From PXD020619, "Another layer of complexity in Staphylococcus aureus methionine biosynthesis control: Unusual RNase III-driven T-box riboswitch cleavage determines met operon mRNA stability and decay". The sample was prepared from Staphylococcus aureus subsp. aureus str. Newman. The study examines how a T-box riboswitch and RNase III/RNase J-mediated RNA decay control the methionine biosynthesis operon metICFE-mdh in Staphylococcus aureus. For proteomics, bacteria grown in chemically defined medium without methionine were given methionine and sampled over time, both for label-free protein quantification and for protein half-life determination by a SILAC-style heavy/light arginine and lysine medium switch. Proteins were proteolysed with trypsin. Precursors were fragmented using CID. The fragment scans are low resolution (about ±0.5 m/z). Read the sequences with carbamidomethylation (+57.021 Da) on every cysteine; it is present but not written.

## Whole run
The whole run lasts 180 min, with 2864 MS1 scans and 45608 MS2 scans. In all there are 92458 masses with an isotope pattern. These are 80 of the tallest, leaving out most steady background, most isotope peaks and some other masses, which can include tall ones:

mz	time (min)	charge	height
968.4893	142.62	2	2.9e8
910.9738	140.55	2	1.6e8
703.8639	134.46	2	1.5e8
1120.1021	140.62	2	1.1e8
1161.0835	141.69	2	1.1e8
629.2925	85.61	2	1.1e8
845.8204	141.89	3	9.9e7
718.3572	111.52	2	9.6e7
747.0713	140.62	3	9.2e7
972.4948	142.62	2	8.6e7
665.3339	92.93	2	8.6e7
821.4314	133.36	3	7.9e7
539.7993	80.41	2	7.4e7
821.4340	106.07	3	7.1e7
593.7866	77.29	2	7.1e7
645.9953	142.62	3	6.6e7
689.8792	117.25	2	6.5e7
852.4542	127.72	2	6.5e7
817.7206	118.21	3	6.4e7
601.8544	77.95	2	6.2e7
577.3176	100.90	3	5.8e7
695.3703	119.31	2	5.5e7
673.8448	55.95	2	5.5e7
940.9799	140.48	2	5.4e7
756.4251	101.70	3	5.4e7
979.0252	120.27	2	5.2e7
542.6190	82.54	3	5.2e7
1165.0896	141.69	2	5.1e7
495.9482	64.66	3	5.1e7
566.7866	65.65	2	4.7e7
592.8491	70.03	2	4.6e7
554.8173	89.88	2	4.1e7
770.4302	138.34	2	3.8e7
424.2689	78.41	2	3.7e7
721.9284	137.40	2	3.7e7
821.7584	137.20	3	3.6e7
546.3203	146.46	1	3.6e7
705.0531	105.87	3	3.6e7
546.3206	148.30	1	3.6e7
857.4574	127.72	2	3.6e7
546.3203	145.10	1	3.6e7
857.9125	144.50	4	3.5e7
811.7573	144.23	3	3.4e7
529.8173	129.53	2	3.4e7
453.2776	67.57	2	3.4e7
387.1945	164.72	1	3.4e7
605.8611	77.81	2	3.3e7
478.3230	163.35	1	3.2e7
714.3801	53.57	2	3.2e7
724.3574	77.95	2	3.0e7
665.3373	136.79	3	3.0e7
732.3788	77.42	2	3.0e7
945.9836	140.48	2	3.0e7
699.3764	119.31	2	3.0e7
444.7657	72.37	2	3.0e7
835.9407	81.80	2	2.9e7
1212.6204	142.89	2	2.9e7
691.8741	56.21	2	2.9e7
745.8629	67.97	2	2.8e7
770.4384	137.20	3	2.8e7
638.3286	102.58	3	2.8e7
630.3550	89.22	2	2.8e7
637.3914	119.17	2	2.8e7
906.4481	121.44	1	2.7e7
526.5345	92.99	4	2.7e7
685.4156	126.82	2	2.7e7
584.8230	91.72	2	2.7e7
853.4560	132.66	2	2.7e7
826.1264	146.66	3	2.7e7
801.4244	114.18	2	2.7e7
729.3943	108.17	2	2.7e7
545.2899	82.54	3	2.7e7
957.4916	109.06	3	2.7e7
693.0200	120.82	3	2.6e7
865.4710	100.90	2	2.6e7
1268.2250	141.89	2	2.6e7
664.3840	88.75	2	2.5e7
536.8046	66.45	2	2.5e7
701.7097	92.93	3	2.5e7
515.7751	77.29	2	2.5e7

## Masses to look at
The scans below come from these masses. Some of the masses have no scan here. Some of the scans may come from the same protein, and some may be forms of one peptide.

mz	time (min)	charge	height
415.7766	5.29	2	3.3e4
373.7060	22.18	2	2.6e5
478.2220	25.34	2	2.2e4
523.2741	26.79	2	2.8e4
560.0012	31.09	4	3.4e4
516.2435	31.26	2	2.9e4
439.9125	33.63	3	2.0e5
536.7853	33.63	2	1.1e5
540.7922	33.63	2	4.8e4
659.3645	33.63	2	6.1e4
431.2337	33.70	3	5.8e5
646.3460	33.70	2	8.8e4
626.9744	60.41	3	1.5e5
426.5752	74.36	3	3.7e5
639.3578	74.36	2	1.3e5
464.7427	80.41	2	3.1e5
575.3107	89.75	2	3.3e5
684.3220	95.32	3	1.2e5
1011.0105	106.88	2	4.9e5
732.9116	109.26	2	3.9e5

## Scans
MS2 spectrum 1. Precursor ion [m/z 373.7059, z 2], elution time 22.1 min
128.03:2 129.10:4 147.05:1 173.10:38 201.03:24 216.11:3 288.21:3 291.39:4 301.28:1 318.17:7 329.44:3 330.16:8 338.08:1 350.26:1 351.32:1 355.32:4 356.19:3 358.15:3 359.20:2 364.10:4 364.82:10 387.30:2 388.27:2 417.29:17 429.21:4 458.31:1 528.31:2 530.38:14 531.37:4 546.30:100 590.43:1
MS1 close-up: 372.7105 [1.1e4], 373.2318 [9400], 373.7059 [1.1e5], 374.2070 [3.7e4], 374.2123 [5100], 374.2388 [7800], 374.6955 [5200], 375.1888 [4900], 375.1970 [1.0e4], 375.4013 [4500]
Candidates:
* SIEVGNK - very strong
Source protein: Polyribonucleotide nucleotidyltransferase (NWMN_0470, A0A0H3K746)
Fragment matches: y3 at 318.17, y4 at 417.29, y5 at 546.30, b2 at 201.03, b3 at 330.16, b4 at 429.21, y1-H2O at 129.10, y5-H2O at 528.31, a2 at 173.10, prec-H2O²⁺ at 364.82

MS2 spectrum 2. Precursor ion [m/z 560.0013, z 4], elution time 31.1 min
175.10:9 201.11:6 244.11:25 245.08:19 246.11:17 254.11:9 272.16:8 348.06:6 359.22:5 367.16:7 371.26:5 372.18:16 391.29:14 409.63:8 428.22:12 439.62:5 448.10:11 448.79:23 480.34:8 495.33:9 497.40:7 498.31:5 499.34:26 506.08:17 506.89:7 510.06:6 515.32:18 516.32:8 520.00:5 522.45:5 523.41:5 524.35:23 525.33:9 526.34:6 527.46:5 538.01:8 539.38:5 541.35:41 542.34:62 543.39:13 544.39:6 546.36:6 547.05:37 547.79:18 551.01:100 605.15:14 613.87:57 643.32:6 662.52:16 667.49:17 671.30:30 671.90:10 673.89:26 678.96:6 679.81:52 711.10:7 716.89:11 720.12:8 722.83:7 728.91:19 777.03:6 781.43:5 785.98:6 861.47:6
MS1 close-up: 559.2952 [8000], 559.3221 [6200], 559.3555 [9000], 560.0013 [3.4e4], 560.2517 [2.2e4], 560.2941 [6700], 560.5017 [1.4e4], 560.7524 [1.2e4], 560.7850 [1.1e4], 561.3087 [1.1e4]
Candidates:
* AESHLENDDDNTDIHRAER - very strong
Source protein: ATP synthase epsilon chain (atpC, A6QIU6)
Fragment matches: y1 at 175.10, y8²⁺ at 499.34, y10²⁺ at 613.87, y13³⁺ at 524.35, y17³⁺ at 679.81, b2 at 201.11, b6 at 667.49, b9²⁺ at 506.08, b7²⁺ or y6²⁺ at 391.29, b8²⁺ or y7²⁺ at 448.79, b12-H2O²⁺ or y11-H2O²⁺ at 662.52, y11²⁺ or b12²⁺ at 671.30, b13²⁺ or y12²⁺ at 728.91

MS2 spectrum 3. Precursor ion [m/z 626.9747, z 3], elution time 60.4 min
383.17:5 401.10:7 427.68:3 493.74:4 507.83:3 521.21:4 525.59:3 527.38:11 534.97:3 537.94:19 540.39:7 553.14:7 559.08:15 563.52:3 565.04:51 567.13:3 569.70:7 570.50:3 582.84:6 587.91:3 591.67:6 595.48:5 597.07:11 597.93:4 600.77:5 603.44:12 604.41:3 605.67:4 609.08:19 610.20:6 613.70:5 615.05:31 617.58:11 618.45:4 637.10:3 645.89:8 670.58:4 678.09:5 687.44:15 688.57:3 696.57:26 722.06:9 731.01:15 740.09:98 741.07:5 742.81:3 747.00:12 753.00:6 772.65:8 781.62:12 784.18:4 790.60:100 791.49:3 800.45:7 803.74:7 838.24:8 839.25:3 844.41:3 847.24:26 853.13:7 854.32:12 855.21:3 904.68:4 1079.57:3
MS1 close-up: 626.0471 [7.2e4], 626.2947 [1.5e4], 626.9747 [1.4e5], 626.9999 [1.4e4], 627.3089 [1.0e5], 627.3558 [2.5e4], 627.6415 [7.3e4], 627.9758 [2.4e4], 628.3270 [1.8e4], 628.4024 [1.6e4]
Candidates:
* ADLTSTTDHHIFEVHR - very strong
Source protein: Capsular polysaccharide synthesis enzyme CapF (capF, A0A0H3KDF0)
Fragment matches: y5 at 687.44, y6 at 800.45, y8²⁺ at 537.94, y9²⁺ at 595.48, y10²⁺ at 645.89, y11²⁺ at 696.57, y12²⁺ at 740.09, y13²⁺ at 790.60, y13³⁺ at 527.38, y14²⁺ at 847.24, y14³⁺ at 565.04, y15³⁺ at 603.44, b10 at 1079.57, b11²⁺ at 597.07, y12-H2O²⁺ at 731.01, y13-H2O²⁺ at 781.62, b4-H2O at 383.17, y5 isotope at 688.57

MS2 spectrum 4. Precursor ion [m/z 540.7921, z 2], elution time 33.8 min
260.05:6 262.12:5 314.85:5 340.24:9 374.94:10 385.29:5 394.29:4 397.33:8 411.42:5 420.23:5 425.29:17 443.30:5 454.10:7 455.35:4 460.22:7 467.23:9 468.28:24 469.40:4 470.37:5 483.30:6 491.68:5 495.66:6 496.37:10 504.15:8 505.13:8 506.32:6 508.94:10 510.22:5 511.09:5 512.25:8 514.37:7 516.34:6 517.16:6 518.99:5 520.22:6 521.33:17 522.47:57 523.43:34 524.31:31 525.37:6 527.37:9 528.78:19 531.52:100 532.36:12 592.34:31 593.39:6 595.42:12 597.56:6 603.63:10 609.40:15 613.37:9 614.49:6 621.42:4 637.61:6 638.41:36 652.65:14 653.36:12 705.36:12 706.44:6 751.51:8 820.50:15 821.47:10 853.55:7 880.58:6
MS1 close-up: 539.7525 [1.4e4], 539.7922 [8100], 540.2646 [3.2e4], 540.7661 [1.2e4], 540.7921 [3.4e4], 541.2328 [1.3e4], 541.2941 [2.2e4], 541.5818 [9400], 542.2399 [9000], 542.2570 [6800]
Candidates:
* EAEIVAGAGQK[Label:13C(6)15N(2)] - very strong
Source protein: Protein translocase subunit SecA 1 (secA1, A6QF62)
Fragment matches: y3 at 340.24, y4 at 411.42, y5 at 468.28, y7 at 638.41, y8 at 751.51, y9 at 880.58, b4 at 443.30, b6 at 613.37, y4-NH3 at 394.29, y7-NH3 at 621.42, b4-H2O at 425.29, b6-H2O at 595.42, prec-H2O²⁺ at 531.52, y5 isotope at 469.40

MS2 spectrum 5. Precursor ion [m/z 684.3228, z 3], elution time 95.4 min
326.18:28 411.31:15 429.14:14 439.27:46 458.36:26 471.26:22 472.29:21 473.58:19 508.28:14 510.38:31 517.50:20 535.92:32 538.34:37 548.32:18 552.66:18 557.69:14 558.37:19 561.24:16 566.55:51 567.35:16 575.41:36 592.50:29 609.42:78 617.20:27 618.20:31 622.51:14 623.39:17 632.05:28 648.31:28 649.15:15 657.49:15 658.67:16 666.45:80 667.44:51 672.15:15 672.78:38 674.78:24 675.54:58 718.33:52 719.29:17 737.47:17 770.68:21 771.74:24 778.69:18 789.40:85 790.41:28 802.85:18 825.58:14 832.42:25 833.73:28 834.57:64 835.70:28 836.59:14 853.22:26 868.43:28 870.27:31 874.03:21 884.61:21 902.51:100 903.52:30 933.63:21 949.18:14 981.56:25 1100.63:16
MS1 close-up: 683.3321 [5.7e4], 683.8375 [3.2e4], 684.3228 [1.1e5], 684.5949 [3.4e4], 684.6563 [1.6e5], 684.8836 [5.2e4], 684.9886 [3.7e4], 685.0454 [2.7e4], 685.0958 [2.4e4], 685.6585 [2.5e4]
Candidates:
* WCKPNYNSVIATFCYK - strong
Source protein: Capsular polysaccharide synthesis enzyme CapF (capF, A0A0H3KDF0)
Fragment matches: y4 at 617.20, y5 at 718.33, y6 at 789.40, y7 at 902.51, y14²⁺ at 853.22, b9²⁺ at 575.41, b10²⁺ at 632.05, b6-NH3 at 832.42, y5 isotope at 719.29, y6 isotope at 790.41, y7 isotope at 903.52

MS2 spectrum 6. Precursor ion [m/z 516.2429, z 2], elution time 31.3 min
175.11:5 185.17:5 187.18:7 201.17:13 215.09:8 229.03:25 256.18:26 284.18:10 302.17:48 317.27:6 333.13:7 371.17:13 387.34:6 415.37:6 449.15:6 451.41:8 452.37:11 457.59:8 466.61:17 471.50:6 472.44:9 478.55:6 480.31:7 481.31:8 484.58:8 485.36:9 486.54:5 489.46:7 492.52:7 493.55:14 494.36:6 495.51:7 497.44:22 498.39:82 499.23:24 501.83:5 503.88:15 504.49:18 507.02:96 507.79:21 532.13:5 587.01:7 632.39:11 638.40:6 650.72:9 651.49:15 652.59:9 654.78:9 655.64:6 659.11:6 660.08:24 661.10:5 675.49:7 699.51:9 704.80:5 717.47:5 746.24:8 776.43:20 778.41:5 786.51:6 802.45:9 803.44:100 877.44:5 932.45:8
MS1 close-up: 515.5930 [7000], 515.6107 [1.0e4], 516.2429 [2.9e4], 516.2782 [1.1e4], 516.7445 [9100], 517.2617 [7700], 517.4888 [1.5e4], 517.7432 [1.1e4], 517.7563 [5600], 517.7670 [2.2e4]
Candidates:
* VEGNNFDAR[Label:13C(6)15N(4)] - very strong
Source protein: Protein translocase subunit SecA 1 (secA1, A6QF62)
Fragment matches: y1 at 185.17, y2 at 256.18, y3 at 371.17, y5 at 632.39, y6 at 746.24, y7 at 803.44, y8 at 932.45, b2 at 229.03, b7 at 776.43, y7-NH3 at 786.51, a2 at 201.17, prec-H2O²⁺ at 507.02

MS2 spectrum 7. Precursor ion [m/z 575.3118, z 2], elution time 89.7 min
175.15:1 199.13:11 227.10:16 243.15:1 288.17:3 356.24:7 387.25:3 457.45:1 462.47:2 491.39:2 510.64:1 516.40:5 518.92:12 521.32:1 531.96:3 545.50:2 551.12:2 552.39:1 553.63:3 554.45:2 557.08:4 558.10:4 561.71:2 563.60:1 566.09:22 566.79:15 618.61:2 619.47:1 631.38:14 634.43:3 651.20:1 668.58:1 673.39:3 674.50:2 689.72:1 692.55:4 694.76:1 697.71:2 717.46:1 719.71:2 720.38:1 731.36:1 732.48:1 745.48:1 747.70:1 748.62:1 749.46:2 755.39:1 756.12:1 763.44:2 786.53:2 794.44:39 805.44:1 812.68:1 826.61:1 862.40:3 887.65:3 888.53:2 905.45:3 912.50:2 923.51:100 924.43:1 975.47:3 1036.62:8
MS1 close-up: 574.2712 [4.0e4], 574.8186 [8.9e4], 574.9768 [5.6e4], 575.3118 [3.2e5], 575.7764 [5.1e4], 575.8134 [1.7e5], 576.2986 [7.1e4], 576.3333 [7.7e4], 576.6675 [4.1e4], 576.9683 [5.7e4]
Candidates:
* ILEYDEVLR - very strong
Source protein: Protein translocase subunit SecA 1 (secA1, A6QF62)
Fragment matches: y2 at 288.17, y3 at 387.25, y4 at 516.40, y5 at 631.38, y6 at 794.44, y7 at 923.51, y7²⁺ at 462.47, y8 at 1036.62, y8²⁺ at 518.92, b2 at 227.10, b3 at 356.24, b5 at 634.43, b7 at 862.40, b8 at 975.47, y7-H2O at 905.45, a2 at 199.13, a4 at 491.39, prec-H2O²⁺ at 566.09, y7 isotope at 924.43

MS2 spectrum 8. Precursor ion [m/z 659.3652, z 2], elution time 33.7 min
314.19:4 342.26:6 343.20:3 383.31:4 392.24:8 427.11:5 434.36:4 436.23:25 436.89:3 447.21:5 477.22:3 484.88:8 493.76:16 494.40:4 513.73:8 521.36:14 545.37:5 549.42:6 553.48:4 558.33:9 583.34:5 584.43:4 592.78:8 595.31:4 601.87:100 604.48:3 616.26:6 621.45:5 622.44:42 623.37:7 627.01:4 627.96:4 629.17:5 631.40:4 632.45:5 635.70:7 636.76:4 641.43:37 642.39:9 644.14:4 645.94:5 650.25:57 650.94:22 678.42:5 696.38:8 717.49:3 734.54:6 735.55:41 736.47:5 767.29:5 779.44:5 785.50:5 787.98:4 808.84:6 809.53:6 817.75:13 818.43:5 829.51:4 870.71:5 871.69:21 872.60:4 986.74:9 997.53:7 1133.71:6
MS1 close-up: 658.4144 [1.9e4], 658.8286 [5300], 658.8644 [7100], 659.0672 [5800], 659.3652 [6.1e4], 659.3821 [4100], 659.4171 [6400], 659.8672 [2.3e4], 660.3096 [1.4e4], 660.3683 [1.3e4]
Candidates:
* DSEDK[Label:13C(6)15N(2)]LTSIK[Label:13C(6)15N(2)]R[Label:13C(6)15N(4)] - very strong
Source protein: Polyribonucleotide nucleotidyltransferase (NWMN_0470, A0A0H3K746)
Fragment matches: y3 at 434.36, y4 at 521.36, y5 at 622.44, y6 at 735.55, y7 at 871.69, y7²⁺ at 436.23, y8 at 986.74, y8²⁺ at 493.76, y10²⁺ at 601.87, b4 at 447.21, b5 at 583.34, b6 at 696.38, b9 at 997.53, b10 at 1133.71, y5-H2O at 604.48, y6-H2O at 717.49, b3-H2O at 314.19, b6-H2O at 678.42, b7-H2O at 779.44, y9²⁺ or b10-H2O²⁺ at 558.33, prec-H2O²⁺ at 650.25, y5 isotope at 623.37, y6 isotope at 736.47, y7 isotope at 872.60

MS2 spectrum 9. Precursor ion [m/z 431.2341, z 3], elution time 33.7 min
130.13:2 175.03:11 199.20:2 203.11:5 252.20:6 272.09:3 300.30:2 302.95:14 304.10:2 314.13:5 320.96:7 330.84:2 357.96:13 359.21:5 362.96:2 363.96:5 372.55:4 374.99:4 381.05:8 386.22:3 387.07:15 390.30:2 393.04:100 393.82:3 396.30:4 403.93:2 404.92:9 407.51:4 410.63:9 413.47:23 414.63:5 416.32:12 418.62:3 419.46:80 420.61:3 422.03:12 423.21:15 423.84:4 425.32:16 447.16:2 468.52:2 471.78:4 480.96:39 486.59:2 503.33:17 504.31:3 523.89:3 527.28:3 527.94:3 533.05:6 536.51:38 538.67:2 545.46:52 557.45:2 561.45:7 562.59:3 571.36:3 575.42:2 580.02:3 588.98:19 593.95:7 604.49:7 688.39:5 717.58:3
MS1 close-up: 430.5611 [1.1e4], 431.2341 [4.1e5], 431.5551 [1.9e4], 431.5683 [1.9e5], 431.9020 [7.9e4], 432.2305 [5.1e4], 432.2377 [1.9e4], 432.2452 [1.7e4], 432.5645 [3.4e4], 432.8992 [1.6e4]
Against scan 8, the neutral mass is about 26.04 Da lighter. The peaks in common include scan 8's b4. Shifted by that mass, divided by the ion's charge: that scan's y7²⁺ to 423.21, y8²⁺ to 480.96, y10²⁺ to 588.98.
Candidates:
* DSEDKLTSIKR - very strong
Source protein: Polyribonucleotide nucleotidyltransferase (NWMN_0470, A0A0H3K746)
Fragment matches: y3 at 416.32, y4 at 503.33, y5 at 604.49, y5²⁺ at 302.95, y6 at 717.58, y7²⁺ at 423.21, y8²⁺ at 480.96, y9²⁺ at 545.46, y10²⁺ at 588.98, y10³⁺ at 393.04, b2 at 203.11, b4 at 447.16, b6 at 688.39, y9-H2O²⁺ at 536.51, b3-H2O at 314.13, y1 or a2 at 175.03, prec-H2O³⁺ at 425.32, y4 isotope at 504.31

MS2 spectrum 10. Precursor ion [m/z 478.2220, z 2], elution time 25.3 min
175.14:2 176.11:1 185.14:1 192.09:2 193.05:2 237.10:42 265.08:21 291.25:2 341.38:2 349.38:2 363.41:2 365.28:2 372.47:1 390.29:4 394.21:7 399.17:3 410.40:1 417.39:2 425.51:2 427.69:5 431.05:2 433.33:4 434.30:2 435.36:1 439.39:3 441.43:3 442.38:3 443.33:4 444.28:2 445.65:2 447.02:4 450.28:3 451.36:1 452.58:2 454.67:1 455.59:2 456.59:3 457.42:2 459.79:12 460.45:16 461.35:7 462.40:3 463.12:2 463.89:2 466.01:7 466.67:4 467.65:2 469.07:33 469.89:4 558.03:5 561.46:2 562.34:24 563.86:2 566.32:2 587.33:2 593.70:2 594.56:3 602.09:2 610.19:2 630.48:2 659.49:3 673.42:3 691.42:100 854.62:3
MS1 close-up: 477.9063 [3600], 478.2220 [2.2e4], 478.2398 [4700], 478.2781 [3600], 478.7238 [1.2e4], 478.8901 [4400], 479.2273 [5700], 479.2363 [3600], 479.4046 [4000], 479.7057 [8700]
Candidates:
* TYEGDVSGK - very strong
Source protein: Uncharacterized protein (NWMN_2356, A0A0H3KIQ0)
Fragment matches: y4 at 390.29, y6 at 562.34, y7 at 691.42, b2 at 265.08, b3 at 394.21, y7-H2O at 673.42, b4-H2O at 433.33, a2 at 237.10, prec-H2O²⁺ at 469.07

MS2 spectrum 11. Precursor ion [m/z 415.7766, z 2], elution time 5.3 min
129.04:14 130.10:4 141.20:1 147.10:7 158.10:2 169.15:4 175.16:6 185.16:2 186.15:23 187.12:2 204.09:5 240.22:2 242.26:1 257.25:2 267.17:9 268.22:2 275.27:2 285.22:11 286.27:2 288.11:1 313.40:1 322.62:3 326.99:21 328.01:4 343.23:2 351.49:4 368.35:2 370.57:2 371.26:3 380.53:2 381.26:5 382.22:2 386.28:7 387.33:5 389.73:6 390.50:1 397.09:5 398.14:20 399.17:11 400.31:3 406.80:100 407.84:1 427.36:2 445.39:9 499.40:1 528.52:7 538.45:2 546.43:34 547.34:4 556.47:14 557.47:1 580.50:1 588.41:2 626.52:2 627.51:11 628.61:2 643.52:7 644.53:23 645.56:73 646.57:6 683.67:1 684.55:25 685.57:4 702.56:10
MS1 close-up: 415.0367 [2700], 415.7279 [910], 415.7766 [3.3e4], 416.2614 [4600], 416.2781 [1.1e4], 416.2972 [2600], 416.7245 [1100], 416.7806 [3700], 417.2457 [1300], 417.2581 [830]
Candidates:
* GKVTGIKK - very strong
Source protein: Polyribonucleotide nucleotidyltransferase (NWMN_0470, A0A0H3K746)
Fragment matches: y1 at 147.10, y4 at 445.39, y5 at 546.43, y6 at 645.56, b2 at 186.15, b3 at 285.22, b4 at 386.28, b6 at 556.47, b7 at 684.55, y3-NH3 at 371.26, y6-H2O at 627.51, b2-NH3 at 169.15, b3-H2O at 267.17, b4-H2O at 368.35, prec-H2O²⁺ at 406.80, y5 isotope at 547.34, b6 isotope at 557.47, y6-H2O isotope at 628.61, y6 isotope at 646.57, b7 isotope at 685.57

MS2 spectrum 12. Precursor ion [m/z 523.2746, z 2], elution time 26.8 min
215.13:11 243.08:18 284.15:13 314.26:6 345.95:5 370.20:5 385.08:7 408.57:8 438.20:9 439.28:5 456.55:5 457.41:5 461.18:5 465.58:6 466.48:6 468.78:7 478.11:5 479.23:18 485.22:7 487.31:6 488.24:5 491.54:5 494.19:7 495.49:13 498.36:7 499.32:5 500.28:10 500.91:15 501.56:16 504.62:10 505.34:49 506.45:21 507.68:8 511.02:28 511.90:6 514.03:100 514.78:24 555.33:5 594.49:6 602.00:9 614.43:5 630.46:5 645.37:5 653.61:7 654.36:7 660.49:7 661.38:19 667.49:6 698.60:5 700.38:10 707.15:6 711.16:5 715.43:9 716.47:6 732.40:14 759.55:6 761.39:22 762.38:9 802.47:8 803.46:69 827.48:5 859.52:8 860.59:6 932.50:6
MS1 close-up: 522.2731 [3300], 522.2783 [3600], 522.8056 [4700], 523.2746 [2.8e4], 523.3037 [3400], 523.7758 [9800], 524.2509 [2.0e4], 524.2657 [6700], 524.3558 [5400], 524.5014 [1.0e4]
Candidates:
* IEAAYQSQK[Label:13C(6)15N(2)] - very strong
Source protein: Protein translocase subunit SecA 1 (secA1, A6QF62)
Fragment matches: y3 at 370.20, y4 at 498.36, y5 at 661.38, y6 at 732.40, y7 at 803.46, y8 at 932.50, b2 at 243.08, b3 at 314.26, b4 at 385.08, y6-NH3 at 715.43, a2 at 215.13, prec-H2O²⁺ at 514.03

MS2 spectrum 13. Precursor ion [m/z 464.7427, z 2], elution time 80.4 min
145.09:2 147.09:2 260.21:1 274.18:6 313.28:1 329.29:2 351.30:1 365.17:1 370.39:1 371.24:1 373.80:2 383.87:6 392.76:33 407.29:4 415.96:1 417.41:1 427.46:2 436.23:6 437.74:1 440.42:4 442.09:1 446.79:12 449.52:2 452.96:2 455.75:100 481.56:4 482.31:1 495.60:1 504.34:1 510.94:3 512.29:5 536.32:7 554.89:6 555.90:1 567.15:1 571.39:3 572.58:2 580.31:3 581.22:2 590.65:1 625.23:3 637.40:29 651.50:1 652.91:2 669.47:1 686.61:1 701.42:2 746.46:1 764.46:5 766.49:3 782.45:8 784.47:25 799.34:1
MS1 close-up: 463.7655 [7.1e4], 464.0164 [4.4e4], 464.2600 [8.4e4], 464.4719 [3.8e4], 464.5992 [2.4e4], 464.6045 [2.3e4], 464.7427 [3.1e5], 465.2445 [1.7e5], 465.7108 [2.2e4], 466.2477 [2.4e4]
Candidates:
* GSFTEFIK - very strong
Source protein: Capsular polysaccharide synthesis enzyme CapF (capF, A0A0H3KDF0)
Fragment matches: y1 at 147.09, y3 at 407.29, y4 at 536.32, y5 at 637.40, y6 at 784.47, y6²⁺ at 392.76, y7²⁺ at 436.23, b7 at 782.45, y6-H2O at 766.49, b3-H2O at 274.18, b7-H2O at 764.46, prec-H2O²⁺ at 455.75

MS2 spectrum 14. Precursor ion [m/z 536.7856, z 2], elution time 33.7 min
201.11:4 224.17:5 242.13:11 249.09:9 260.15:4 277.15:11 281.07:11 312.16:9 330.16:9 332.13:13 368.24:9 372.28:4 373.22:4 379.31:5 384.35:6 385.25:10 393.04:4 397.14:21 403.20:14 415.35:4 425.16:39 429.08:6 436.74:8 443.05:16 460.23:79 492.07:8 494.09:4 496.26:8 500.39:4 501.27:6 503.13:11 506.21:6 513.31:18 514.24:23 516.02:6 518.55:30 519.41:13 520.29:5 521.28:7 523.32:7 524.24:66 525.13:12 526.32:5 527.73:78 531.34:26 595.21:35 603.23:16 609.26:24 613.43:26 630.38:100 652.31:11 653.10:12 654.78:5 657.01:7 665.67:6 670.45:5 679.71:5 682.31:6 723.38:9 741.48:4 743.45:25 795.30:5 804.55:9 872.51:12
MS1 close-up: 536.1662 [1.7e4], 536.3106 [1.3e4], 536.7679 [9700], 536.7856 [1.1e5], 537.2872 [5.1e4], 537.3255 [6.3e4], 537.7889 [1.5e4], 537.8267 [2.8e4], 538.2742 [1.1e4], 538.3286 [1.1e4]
Against scan 4, this peptide measures about 8.01 Da lighter. Moved by the same mass: scan 4's y3 to 332.13, y4 to 403.20, y5 to 460.23, y7 to 630.38, y8 to 743.45.
Candidates:
* EAEIVAGAGQK - very strong
Source protein: Protein translocase subunit SecA 1 (secA1, A6QF62)
Fragment matches: y3 at 332.13, y4 at 403.20, y5 at 460.23, y6 at 531.34, y7 at 630.38, y8 at 743.45, y8²⁺ at 372.28, y9 at 872.51, y9²⁺ at 436.74, b2 at 201.11, b3 at 330.16, b7 at 670.45, b8 at 741.48, y4-H2O at 385.25, y6-H2O at 513.31, y6-NH3 at 514.24, b3-H2O at 312.16, b4-H2O at 425.16, b5-H2O at 524.24, b7-H2O at 652.31, b8-H2O at 723.38, a4 at 415.35, b6 or y7-NH3 at 613.43, prec-H2O²⁺ at 527.73, b5-H2O isotope at 525.13

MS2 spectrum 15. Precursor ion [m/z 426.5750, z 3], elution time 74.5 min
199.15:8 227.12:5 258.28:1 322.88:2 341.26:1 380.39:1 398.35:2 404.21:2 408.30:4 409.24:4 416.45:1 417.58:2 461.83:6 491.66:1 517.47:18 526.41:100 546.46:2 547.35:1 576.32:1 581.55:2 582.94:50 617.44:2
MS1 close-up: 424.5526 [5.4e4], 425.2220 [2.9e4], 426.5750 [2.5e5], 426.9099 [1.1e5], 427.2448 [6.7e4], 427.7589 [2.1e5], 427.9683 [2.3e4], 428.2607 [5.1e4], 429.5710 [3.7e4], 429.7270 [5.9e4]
Relative to scan 7, this peptide measures about 128.09 Da heavier. Recurring here: scan 7's b2. Moved by the same mass, divided by the ion's charge: scan 7's y7²⁺ to 526.41 (y8²⁺ here), y8²⁺ to 582.94 (y9²⁺ here).
Candidates:
* ILEYDEVLRK - very strong
Source protein: Protein translocase subunit SecA 1 (secA1, A6QF62)
Fragment matches: y5²⁺ at 322.88, y7²⁺ at 461.83, y8²⁺ at 526.41, y9²⁺ at 582.94, b2 at 227.12, y8-H2O²⁺ at 517.47, a2 at 199.15

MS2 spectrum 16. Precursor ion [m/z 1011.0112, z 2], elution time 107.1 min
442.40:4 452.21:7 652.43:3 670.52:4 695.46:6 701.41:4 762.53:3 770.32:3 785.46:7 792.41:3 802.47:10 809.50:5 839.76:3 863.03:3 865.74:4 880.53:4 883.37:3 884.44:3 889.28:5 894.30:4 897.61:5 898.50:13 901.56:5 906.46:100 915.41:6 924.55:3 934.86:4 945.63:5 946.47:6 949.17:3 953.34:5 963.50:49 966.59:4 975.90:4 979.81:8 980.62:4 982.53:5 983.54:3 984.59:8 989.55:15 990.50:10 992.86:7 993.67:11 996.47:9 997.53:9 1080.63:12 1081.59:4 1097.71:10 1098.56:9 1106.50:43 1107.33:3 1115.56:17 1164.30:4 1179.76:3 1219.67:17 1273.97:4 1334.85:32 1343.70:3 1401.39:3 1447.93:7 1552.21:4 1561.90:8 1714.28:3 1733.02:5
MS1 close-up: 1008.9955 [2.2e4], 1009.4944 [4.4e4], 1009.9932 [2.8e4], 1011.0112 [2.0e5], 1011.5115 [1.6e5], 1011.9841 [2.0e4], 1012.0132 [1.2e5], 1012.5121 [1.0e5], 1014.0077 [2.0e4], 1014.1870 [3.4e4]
Candidates:
* MNTLNLDIVTPNGSVYNR - very strong
Source protein: ATP synthase epsilon chain (atpC, A6QIU6)
Fragment matches: y3 at 452.21, y6 at 695.46, y7 at 809.50, y8 at 906.46, y10 at 1106.50, y11 at 1219.67, y12 at 1334.85, y13 at 1447.93, y14 at 1561.90, y17²⁺ at 945.63, b7 at 802.47, b8 at 915.41, b10 at 1115.56, b16 at 1733.02, y7-NH3 at 792.41, y9-H2O at 989.55, b4-H2O at 442.40, b6-NH3 at 670.52, b7-NH3 at 785.46, b8-H2O at 897.61, b8-NH3 at 898.50, b9-H2O at 996.47, b9-NH3 at 997.53, b10-H2O at 1097.71, y9-H2O isotope at 990.50, y10 isotope at 1107.33

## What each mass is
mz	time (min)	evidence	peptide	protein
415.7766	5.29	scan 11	GKVTGIKK	Polyribonucleotide nucleotidyltransferase (A0A0H3K746)
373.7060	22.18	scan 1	SIEVGNK	Polyribonucleotide nucleotidyltransferase (A0A0H3K746)
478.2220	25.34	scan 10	TYEGDVSGK	Uncharacterized protein (A0A0H3KIQ0)
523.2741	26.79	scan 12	IEAAYQSQK[Label:13C(6)15N(2)]	secA1
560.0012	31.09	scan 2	AESHLENDDDNTDIHRAER	atpC
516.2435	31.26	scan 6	VEGNNFDAR[Label:13C(6)15N(4)]	secA1
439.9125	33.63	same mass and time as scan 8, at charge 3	DSEDK[Label:13C(6)15N(2)]LTSIK[Label:13C(6)15N(2)]R[Label:13C(6)15N(4)]	Polyribonucleotide nucleotidyltransferase (A0A0H3K746)
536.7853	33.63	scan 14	EAEIVAGAGQK	secA1
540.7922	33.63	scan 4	EAEIVAGAGQK[Label:13C(6)15N(2)]	secA1
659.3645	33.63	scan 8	DSEDK[Label:13C(6)15N(2)]LTSIK[Label:13C(6)15N(2)]R[Label:13C(6)15N(4)]	Polyribonucleotide nucleotidyltransferase (A0A0H3K746)
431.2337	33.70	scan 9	DSEDKLTSIKR	Polyribonucleotide nucleotidyltransferase (A0A0H3K746)
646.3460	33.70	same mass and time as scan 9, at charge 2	DSEDKLTSIKR	Polyribonucleotide nucleotidyltransferase (A0A0H3K746)
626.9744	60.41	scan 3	ADLTSTTDHHIFEVHR	capF
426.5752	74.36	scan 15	ILEYDEVLRK	secA1
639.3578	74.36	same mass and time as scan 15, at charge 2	ILEYDEVLRK	secA1
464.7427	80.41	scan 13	GSFTEFIK	capF
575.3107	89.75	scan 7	ILEYDEVLR	secA1
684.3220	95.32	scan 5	WCKPNYNSVIATFCYK	capF
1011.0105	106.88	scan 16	MNTLNLDIVTPNGSVYNR	atpC
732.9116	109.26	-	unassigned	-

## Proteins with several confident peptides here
- Scans 1, 8, 9 and 11: 3 peptides of Polyribonucleotide nucleotidyltransferase (NWMN_0470, A0A0H3K746). These scans cover residues 2-8, 11-18 and 110-120 of its 133 residues.
- Scans 2 and 16: 2 peptides of ATP synthase epsilon chain (atpC, A6QIU6). These scans cover residues 1-18 and 101-119 of its 134 residues.
- Scans 3, 5 and 13: 3 peptides of Capsular polysaccharide synthesis enzyme CapF (capF, A0A0H3KDF0). These scans cover residues 18-33, 137-152 and 260-267 of its 369 residues.
- Scans 4, 6, 7, 12, 14 and 15: 5 peptides of Protein translocase subunit SecA 1 (secA1, A6QF62). These scans cover residues 473-483, 591-599, 602-611 and 696-704 of its 843 residues.